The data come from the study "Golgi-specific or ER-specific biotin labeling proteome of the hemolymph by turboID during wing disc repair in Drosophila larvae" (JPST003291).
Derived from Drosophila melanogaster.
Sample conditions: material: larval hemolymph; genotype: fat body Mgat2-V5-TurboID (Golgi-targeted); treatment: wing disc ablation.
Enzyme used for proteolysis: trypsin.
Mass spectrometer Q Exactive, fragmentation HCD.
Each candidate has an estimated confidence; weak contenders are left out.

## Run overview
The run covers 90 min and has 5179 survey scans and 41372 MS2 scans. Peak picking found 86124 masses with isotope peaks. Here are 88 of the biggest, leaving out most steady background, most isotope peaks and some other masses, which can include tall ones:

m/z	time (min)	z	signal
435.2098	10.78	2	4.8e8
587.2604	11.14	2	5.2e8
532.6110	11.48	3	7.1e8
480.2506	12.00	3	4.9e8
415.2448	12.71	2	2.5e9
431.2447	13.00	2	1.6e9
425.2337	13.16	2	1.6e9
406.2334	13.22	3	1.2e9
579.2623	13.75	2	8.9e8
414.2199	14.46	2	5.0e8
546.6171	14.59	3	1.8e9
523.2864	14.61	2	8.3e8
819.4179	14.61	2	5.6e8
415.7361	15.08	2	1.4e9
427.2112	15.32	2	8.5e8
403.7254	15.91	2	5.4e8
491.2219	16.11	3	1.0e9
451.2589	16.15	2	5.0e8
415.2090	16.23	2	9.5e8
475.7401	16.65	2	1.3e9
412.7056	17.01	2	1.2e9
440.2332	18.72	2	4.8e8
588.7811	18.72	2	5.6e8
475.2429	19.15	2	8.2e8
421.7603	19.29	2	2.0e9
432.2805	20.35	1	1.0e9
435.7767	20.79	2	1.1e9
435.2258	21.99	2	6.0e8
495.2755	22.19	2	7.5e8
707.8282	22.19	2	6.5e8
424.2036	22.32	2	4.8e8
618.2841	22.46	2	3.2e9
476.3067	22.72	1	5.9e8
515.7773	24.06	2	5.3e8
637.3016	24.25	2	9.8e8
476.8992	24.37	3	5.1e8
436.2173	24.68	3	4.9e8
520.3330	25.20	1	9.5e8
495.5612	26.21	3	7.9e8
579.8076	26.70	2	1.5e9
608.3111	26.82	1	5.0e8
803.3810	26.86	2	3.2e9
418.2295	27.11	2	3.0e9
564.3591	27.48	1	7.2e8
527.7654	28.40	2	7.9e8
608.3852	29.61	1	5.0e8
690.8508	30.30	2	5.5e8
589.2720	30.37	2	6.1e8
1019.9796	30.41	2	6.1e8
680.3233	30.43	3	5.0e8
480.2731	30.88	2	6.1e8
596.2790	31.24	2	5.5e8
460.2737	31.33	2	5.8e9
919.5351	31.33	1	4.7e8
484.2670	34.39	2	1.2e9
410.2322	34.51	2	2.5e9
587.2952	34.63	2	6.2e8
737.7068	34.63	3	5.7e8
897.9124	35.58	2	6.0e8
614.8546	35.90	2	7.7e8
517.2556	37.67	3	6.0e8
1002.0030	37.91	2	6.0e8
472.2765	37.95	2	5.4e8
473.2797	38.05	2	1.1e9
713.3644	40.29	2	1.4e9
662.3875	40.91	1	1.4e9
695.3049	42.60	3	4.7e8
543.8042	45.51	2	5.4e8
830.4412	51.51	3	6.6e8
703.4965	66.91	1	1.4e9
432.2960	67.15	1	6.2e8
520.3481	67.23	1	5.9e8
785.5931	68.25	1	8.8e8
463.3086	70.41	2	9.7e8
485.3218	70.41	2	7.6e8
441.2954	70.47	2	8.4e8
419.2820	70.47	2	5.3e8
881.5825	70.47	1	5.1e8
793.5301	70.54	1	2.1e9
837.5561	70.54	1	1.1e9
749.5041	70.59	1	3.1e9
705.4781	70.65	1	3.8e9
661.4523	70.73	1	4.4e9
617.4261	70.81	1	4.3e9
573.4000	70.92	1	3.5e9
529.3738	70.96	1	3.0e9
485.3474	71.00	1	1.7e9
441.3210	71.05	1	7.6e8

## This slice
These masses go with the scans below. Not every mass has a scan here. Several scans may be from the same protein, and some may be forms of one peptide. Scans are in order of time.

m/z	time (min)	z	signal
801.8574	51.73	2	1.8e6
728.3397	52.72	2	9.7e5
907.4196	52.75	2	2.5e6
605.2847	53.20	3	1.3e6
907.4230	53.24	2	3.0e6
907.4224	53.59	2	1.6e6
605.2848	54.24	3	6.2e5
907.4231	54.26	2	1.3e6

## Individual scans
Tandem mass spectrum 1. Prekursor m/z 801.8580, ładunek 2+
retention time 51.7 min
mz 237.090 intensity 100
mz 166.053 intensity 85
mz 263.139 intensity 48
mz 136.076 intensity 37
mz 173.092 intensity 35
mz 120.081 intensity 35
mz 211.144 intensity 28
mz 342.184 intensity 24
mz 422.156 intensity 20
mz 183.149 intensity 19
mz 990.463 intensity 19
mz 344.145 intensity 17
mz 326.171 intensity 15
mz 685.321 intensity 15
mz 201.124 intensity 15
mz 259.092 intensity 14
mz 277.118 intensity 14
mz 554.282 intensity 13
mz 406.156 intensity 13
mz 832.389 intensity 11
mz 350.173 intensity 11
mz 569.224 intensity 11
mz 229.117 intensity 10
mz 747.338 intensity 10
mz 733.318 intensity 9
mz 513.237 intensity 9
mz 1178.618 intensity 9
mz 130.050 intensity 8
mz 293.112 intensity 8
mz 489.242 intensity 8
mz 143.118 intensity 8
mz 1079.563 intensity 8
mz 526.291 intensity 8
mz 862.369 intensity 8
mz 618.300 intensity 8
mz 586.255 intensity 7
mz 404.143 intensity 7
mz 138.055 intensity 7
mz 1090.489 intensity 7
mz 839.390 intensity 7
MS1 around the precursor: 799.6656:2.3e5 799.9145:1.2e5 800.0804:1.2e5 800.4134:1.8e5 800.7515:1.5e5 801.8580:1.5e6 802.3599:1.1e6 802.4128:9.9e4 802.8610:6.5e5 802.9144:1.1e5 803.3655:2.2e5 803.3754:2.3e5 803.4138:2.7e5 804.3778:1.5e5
Suggested sequence: VEDPLMFEEYIAM(+15.99) (99%)
Ion assignments: Imm-F = 120.081 | Imm-Y = 136.076 | y1 = 166.053 | y2-CH4SO = 173.092 | internal PL-CO = 183.149 | a2 = 201.124 | internal PL = 211.144 | b2 = 229.117 | y2 = 237.090 | internal EE = 259.092 | internal FE = 277.118 | internal EY = 293.112 | internal DPL = 326.171 | internal PLM = 342.184 | b3 = 344.145 | y3 = 350.173 | internal EEY-H2O = 404.143 | internal EEY = 422.156 | y4 = 513.237 | a5 = 526.291 | b5 = 554.282 | internal FEEY = 569.224 | b6 = 685.321 | internal PLMFEE = 747.338 | b7 = 832.389

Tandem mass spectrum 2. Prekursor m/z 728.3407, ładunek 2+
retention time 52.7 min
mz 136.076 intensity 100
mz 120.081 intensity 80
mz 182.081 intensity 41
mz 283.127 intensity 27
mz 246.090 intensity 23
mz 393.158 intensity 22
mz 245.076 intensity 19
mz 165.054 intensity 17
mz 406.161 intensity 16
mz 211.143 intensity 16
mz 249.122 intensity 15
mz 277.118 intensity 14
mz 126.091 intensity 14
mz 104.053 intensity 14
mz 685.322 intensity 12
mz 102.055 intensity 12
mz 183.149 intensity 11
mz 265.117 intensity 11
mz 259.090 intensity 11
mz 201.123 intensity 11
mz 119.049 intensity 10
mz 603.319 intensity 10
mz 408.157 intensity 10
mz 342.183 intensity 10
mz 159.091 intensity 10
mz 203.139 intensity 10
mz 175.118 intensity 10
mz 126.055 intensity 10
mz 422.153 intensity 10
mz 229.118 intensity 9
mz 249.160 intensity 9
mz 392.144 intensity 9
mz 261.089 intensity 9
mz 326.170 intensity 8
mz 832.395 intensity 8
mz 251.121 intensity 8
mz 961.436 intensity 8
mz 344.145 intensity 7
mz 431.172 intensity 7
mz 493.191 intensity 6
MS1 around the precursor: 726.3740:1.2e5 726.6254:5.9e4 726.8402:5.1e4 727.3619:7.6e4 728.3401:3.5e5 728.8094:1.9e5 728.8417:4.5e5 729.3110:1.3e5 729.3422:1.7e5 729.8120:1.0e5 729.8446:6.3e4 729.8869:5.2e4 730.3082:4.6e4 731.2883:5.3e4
Compared with scan 1, the neutral mass is about 147.03 Da lighter. Shared peaks include that scan's b2, b3, b6 and b7. Moved by the same mass: scan 1's y3 to 203.139 (y2 here).
Suggested sequence: VEDPLMFEEYIA (80%)
Ion assignments: Imm-E = 102.055 | Imm-M = 104.053 | Imm-F = 120.081 | Imm-Y = 136.076 | a2 = 201.123 | y2 = 203.139 | b2 = 229.118 | internal DPL = 326.170 | internal PLM = 342.183 | b3 = 344.145 | internal FEE = 406.161 | internal MFE = 408.157 | internal EEY = 422.153 | b6 = 685.322 | b7 = 832.395 | b8 = 961.436

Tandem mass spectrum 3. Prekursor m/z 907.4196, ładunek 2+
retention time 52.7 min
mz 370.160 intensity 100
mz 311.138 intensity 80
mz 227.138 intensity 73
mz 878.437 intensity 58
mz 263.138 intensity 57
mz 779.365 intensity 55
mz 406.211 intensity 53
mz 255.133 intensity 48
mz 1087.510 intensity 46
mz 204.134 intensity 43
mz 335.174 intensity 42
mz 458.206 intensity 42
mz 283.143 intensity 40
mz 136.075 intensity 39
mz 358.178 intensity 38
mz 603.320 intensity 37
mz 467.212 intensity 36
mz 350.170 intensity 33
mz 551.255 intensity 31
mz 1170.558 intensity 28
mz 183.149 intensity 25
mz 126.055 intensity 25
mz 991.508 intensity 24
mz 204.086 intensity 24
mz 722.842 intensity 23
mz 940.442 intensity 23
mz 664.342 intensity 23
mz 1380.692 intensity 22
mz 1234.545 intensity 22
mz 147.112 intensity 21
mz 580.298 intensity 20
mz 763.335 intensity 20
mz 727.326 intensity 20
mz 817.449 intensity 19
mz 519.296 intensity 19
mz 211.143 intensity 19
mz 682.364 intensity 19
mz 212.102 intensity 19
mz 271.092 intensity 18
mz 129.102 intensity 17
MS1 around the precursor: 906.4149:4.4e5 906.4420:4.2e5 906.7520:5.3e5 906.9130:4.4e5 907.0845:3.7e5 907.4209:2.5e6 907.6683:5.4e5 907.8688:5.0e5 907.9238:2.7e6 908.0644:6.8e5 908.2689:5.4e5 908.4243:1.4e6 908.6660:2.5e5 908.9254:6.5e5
Suggested sequence: (+26.02)-VEDPLM(+15.99)FEEYIAMGK (90%)
Ion assignments: y1-H2O = 129.102 | Imm-Y = 136.075 | y1 = 147.112 | internal PL-CO = 183.149 | y2 = 204.134 | internal PL = 211.143 | a2 = 227.138 | b2 = 255.133 | y3 = 335.174 | internal PLM(+15.99) = 358.178 | b3 = 370.160 | y4 = 406.211 | b4 = 467.212 | y5 = 519.296 | b5 = 580.298 | y6 = 682.364 | y12++ = 722.842 | b6 = 727.326 | internal PLM(+15.99)FEE = 763.335 | y8 = 940.442 | y9 = 1087.510 | y10 = 1234.545 | y12-CH4SO = 1380.692

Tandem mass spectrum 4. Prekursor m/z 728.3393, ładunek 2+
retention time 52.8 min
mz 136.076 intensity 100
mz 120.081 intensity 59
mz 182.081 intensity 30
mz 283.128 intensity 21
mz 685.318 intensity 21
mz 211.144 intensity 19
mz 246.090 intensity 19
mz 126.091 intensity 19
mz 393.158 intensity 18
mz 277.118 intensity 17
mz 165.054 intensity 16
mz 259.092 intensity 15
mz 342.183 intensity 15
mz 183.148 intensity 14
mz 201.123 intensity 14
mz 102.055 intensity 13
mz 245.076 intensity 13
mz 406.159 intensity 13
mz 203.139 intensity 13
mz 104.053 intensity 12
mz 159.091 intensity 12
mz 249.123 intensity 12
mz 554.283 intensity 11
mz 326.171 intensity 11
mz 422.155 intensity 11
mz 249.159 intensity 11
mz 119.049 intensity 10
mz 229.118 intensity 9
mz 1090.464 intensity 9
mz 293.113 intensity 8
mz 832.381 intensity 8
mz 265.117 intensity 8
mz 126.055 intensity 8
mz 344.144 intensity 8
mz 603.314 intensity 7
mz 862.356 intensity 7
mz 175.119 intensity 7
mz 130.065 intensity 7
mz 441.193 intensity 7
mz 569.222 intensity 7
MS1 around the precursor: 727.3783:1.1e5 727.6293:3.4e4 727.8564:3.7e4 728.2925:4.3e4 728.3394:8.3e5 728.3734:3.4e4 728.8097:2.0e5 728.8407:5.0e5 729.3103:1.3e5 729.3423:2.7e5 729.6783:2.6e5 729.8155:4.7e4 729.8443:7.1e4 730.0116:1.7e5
Against scan 1, this peptide measures about 147.04 Da lighter. Shared peaks include scan 1's b2, b3, b5, b6 and b7. Shifted by that mass: scan 1's y3 to 203.139 (y2 here).
Suggested sequence: VEDPLMFEEYIA (99%)
Ion assignments: Imm-E = 102.055 | Imm-M = 104.053 | Imm-F = 120.081 | Imm-Y = 136.076 | internal PL-CO = 183.148 | a2 = 201.123 | y2 = 203.139 | internal PL = 211.144 | b2 = 229.118 | internal ED = 245.076 | internal FE-CO = 249.123 | internal EE = 259.092 | internal EY-CO = 265.117 | internal FE = 277.118 | internal EY = 293.113 | internal DPL = 326.171 | internal PLM = 342.183 | b3 = 344.144 | internal FEE = 406.159 | internal EEY = 422.155 | b4 = 441.193 | b5 = 554.283 | internal FEEY = 569.222 | b6 = 685.318 | b7 = 832.381 | b9 = 1090.464

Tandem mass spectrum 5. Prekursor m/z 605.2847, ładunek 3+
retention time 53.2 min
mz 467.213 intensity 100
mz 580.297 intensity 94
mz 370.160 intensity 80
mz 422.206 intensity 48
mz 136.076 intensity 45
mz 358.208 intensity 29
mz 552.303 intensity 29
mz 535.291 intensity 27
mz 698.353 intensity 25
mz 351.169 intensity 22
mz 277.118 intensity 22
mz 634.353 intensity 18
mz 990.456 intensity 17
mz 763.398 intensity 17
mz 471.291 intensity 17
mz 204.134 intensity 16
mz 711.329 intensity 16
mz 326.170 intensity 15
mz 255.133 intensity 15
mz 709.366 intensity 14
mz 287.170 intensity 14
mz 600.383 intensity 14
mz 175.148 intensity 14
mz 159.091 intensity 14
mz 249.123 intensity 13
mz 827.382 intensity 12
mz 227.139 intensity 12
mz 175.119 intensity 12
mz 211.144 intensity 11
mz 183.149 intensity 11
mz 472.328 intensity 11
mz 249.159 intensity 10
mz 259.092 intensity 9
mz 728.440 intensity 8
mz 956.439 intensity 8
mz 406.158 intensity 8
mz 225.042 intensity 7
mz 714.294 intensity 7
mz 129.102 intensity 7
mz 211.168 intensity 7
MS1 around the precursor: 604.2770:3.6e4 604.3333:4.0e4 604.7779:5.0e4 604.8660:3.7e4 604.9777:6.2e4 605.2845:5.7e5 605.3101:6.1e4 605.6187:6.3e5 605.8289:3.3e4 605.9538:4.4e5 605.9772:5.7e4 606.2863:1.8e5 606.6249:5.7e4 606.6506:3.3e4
The same neutral mass as scan 3, in a different charge state and at about the same time. A modification may sit on another residue here, which would move the fragments between the two sites. Recurring here: that scan's b2, b3, b4, b5 and y2.
Suggested sequence: (+26.02)-VEDPLMFEEYIAM(+15.99)GK (90%)
Ion assignments: y1-H2O = 129.102 | Imm-Y = 136.076 | internal PL-CO = 183.149 | y2 = 204.134 | internal PL = 211.144 | a2 = 227.139 | internal FE-CO = 249.123 | b2 = 255.133 | internal EE = 259.092 | internal FE = 277.118 | y3-CH4SO = 287.170 | internal DPL = 326.170 | y3 = 351.169 | y4-CH4SO = 358.208 | b3 = 370.160 | internal FEE = 406.158 | y4 = 422.206 | b4 = 467.213 | y5-CH4SO = 471.291 | y5 = 535.291 | a5 = 552.303 | b5 = 580.297 | y6-CH4SO = 634.353 | y6 = 698.353 | y7-CH4SO = 763.398 | y8 = 956.439

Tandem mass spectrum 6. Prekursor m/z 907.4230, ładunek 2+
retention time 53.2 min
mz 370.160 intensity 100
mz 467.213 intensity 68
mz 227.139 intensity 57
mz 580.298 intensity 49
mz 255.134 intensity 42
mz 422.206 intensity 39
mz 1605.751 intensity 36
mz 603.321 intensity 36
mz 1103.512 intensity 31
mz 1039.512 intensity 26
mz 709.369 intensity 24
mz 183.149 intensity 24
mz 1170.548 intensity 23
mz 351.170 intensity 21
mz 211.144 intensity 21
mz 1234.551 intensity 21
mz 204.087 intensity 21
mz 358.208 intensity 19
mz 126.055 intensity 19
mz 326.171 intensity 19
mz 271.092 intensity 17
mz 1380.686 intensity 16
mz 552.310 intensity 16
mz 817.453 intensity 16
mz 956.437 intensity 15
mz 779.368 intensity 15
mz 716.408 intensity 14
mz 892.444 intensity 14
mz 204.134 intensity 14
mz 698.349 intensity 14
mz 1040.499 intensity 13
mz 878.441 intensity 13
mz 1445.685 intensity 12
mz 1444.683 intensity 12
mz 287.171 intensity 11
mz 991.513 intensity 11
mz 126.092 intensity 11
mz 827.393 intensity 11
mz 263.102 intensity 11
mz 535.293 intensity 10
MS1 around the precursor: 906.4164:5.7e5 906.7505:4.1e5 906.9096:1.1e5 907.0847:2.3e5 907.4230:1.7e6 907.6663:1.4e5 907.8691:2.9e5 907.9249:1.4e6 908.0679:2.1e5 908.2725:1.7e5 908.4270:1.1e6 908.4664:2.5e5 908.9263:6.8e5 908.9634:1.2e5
The same neutral mass as scan 5, at another charge and at about the same time. Recurring here: that scan's b4, b5, y2, y3, y4, y5, y6 and y8.
Suggested sequence: (+26.02)-VEDPLMFEEYIAM(+15.99)GK (90%)
Ion assignments: b1 = 126.092 | internal PL-CO = 183.149 | y2 = 204.134 | internal PL = 211.144 | a2 = 227.139 | b2 = 255.134 | y3-CH4SO = 287.171 | internal DPL = 326.171 | y3 = 351.170 | y4-CH4SO = 358.208 | b3 = 370.160 | y4 = 422.206 | b4 = 467.213 | y5 = 535.293 | b5 = 580.298 | y6 = 698.349 | y7 = 827.393 | y8-CH4SO = 892.444 | y8 = 956.437 | y9-CH4SO = 1039.512 | y9 = 1103.512 | y10-CH4SO = 1170.548 | y10 = 1234.551 | y12-CH4SO = 1380.686 | y12 = 1444.683 | y12 isotope = 1445.685

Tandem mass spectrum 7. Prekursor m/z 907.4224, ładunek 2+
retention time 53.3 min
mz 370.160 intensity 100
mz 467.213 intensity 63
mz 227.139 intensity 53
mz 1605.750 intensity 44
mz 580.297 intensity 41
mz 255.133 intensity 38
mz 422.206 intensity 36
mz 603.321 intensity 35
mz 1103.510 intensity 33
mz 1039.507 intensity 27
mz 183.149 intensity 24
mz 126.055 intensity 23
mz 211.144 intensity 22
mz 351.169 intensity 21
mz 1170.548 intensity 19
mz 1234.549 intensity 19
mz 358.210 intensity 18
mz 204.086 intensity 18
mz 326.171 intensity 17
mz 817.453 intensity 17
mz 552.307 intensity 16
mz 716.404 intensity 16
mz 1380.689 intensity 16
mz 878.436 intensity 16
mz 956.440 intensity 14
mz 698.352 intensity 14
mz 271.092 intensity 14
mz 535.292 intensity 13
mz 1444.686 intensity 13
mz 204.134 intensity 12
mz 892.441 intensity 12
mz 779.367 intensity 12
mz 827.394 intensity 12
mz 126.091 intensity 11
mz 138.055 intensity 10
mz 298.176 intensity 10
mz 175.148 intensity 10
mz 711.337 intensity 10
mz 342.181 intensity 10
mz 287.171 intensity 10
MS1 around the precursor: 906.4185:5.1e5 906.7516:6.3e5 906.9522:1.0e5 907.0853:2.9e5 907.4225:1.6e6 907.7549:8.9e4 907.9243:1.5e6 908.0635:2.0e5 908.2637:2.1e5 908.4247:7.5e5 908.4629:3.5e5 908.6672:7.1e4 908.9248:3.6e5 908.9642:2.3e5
Same precursor as scan 6 and at about the same time. Recurring here: scan 6's y4, y5, y6, y7, y8, y9, y10 and y12.
Suggested sequence: (+26.02)-VEDPLMFEEYIAM(+15.99)GK (90%)
Ion assignments: b1 = 126.091 | internal PL-CO = 183.149 | y2 = 204.134 | internal PL = 211.144 | a2 = 227.139 | b2 = 255.133 | y3-CH4SO = 287.171 | internal DPL = 326.171 | internal PLM = 342.181 | y3 = 351.169 | y4-CH4SO = 358.210 | b3 = 370.160 | y4 = 422.206 | b4 = 467.213 | y5 = 535.292 | b5 = 580.297 | y6 = 698.352 | b6 = 711.337 | y7 = 827.394 | y8-CH4SO = 892.441 | y8 = 956.440 | y9-CH4SO = 1039.507 | y9 = 1103.510 | y10-CH4SO = 1170.548 | y10 = 1234.549 | y12-CH4SO = 1380.689 | y12 = 1444.686

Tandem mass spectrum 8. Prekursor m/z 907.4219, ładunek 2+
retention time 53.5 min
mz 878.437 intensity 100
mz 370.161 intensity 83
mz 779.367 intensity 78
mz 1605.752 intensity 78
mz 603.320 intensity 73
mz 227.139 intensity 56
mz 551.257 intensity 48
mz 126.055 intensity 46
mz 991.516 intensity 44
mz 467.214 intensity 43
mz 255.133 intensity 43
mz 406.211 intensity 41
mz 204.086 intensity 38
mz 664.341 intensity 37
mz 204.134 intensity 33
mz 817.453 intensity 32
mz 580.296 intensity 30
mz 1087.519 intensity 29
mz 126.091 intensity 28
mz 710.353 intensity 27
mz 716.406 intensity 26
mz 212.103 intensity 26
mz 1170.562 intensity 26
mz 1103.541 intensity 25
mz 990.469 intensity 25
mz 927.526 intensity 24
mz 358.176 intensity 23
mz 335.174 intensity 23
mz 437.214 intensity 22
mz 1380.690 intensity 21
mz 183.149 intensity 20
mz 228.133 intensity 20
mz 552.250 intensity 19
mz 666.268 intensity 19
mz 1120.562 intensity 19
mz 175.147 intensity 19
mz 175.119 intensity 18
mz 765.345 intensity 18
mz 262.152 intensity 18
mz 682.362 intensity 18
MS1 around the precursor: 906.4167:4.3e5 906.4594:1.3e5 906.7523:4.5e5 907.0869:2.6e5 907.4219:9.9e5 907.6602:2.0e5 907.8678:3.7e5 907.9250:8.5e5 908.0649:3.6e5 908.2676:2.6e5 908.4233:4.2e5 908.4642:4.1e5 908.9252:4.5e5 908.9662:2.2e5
The same precursor as scan 7 and at about the same time. A modification may sit on another residue here, which would move the fragments between the two sites. Shared peaks include that scan's b1, b2, b3, b4, b5 and y2.
Suggested sequence: (+26.02)-VEDPLM(+15.99)FEEYIAMGK (90%)
Ion assignments: b1 = 126.091 | y2 = 204.134 | a2 = 227.139 | b2 = 255.133 | y3 = 335.174 | internal PLM(+15.99) = 358.176 | b3 = 370.161 | y4 = 406.211 | b4 = 467.214 | b5 = 580.296 | y6 = 682.362 | y9 = 1087.519 | y12-CH4SO = 1380.690

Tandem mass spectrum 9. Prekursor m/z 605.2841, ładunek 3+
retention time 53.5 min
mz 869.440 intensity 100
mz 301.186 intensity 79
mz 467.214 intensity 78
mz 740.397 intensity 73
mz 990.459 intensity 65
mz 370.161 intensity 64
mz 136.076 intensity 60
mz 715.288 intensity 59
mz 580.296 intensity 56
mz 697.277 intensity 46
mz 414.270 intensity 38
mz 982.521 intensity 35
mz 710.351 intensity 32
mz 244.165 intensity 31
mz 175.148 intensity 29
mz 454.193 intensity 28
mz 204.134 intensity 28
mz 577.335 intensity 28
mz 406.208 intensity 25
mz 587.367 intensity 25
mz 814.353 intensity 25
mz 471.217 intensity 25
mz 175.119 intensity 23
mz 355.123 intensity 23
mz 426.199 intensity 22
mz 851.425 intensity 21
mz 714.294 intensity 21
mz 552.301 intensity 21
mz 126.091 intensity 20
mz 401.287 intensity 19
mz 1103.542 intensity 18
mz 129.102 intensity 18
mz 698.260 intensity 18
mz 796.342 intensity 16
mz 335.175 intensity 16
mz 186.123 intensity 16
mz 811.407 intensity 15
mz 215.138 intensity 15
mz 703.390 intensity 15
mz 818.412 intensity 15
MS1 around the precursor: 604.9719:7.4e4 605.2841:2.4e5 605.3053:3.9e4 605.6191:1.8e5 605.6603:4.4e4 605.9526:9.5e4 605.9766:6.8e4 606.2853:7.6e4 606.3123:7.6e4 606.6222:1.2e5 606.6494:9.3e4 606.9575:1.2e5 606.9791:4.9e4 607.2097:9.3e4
The same neutral mass as scan 7, at another charge and at about the same time. A modification may sit on another residue here, which would move the fragments between the two sites. The peaks in common include that scan's b1, b3, b4, b5 and y2.
Suggested sequence: (+26.02)-VEDPLM(+15.99)FEEYIAMGK (90%)
Ion assignments: b1 = 126.091 | y1-H2O = 129.102 | Imm-Y = 136.076 | y2-H2O = 186.123 | y2 = 204.134 | y3 = 335.175 | b3 = 370.161 | y4 = 406.208 | b4 = 467.214 | a5 = 552.301 | b5 = 580.296 | y7 = 811.407

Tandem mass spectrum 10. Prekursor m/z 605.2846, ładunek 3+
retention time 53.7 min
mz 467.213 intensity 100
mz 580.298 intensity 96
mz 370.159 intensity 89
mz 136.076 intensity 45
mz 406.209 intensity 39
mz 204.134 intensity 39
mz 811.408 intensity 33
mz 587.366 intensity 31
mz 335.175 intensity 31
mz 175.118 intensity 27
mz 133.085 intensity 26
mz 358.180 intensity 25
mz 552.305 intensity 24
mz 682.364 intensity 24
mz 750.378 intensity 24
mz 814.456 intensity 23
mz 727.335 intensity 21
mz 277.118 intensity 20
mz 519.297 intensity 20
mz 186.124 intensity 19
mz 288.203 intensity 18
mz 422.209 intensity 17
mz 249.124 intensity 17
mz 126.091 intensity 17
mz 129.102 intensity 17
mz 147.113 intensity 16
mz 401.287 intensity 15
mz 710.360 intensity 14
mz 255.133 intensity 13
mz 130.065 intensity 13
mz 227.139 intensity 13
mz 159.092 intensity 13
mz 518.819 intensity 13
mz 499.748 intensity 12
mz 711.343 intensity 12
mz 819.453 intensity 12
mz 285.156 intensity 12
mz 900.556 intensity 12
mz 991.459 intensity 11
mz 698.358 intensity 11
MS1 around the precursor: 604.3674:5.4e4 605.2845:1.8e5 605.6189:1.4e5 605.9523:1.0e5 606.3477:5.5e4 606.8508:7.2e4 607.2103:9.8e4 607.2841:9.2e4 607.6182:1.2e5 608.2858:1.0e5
The same precursor as scan 5. A modification may sit on another residue here, which would move the fragments between the two sites. The peaks in common include that scan's b2, b3, b4, b5 and y2.
Suggested sequence: (+26.02)-VEDPLM(+15.99)FEEYIAMGK (90%)
Ion assignments: b1 = 126.091 | y1-H2O = 129.102 | Imm-Y = 136.076 | y1 = 147.113 | y2-H2O = 186.124 | y2 = 204.134 | a2 = 227.139 | internal FE-CO = 249.124 | b2 = 255.133 | internal FE = 277.118 | y3 = 335.175 | internal PLM(+15.99) = 358.180 | b3 = 370.159 | y4 = 406.209 | b4 = 467.213 | y5 = 519.297 | a5 = 552.305 | b5 = 580.298 | y6 = 682.364 | b6 = 727.335 | y7 = 811.408

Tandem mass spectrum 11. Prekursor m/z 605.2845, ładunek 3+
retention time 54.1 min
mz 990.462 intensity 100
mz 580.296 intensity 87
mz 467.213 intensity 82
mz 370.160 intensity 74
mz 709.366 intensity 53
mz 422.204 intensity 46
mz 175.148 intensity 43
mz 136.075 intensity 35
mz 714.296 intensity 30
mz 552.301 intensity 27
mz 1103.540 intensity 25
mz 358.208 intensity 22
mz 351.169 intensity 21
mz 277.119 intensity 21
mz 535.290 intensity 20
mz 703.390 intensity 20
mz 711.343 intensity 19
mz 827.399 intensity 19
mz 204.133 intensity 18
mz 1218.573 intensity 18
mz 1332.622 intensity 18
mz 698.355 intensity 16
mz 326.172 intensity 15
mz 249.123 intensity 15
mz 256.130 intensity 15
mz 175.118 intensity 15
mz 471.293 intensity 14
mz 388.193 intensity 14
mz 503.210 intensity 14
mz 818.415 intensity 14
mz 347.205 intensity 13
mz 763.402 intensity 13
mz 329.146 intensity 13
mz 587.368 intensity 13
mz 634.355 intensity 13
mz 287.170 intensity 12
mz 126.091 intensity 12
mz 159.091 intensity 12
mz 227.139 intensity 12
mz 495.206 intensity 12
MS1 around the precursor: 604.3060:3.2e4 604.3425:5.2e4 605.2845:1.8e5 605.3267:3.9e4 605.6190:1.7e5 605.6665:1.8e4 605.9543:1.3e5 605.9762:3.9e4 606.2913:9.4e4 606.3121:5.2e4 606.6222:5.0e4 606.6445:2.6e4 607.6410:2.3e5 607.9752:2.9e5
The same neutral mass as scan 6, in a different charge state. The peaks in common include that scan's b4, b5, y2, y3, y4, y5, y6 and y7.
Suggested sequence: (+26.02)-VEDPLMFEEYIAM(+15.99)GK (90%)
Ion assignments: b1 = 126.091 | Imm-Y = 136.075 | y2 = 204.133 | a2 = 227.139 | internal FE-CO = 249.123 | internal FE = 277.119 | y3-CH4SO = 287.170 | internal DPL = 326.172 | y3 = 351.169 | y4-CH4SO = 358.208 | b3 = 370.160 | y4 = 422.204 | b4 = 467.213 | y5-CH4SO = 471.293 | y5 = 535.290 | a5 = 552.301 | b5 = 580.296 | y6-CH4SO = 634.355 | y6 = 698.355 | b6 = 711.343 | y7-CH4SO = 763.402 | y7 = 827.399

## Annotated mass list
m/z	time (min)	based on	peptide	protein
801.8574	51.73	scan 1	VEDPLMFEEYIAM(+15.99)	Lsp1alpha
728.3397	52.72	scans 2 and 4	VEDPLMFEEYIA	Lsp1alpha
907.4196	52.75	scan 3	(+26.02)-VEDPLM(+15.99)FEEYIAMGK	Lsp1alpha
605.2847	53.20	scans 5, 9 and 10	(+26.02)-VEDPLM(+15.99)FEEYIAMGK	Lsp1alpha
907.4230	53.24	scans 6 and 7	(+26.02)-VEDPLMFEEYIAM(+15.99)GK	Lsp1alpha
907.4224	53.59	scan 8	(+26.02)-VEDPLM(+15.99)FEEYIAMGK	Lsp1alpha
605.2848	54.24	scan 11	(+26.02)-VEDPLMFEEYIAM(+15.99)GK	Lsp1alpha
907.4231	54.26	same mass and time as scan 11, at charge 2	(+26.02)-VEDPLMFEEYIAM(+15.99)GK	Lsp1alpha

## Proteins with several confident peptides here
- Scans 1, 3, 4, 5, 6, 7, 8, 9, 10 and 11: 3 peptides of Larval serum protein 1 alpha chain (Lsp1alpha, P11995). These scans cover residues 46-60 of its 816 residues. Scan 2 may belong here too.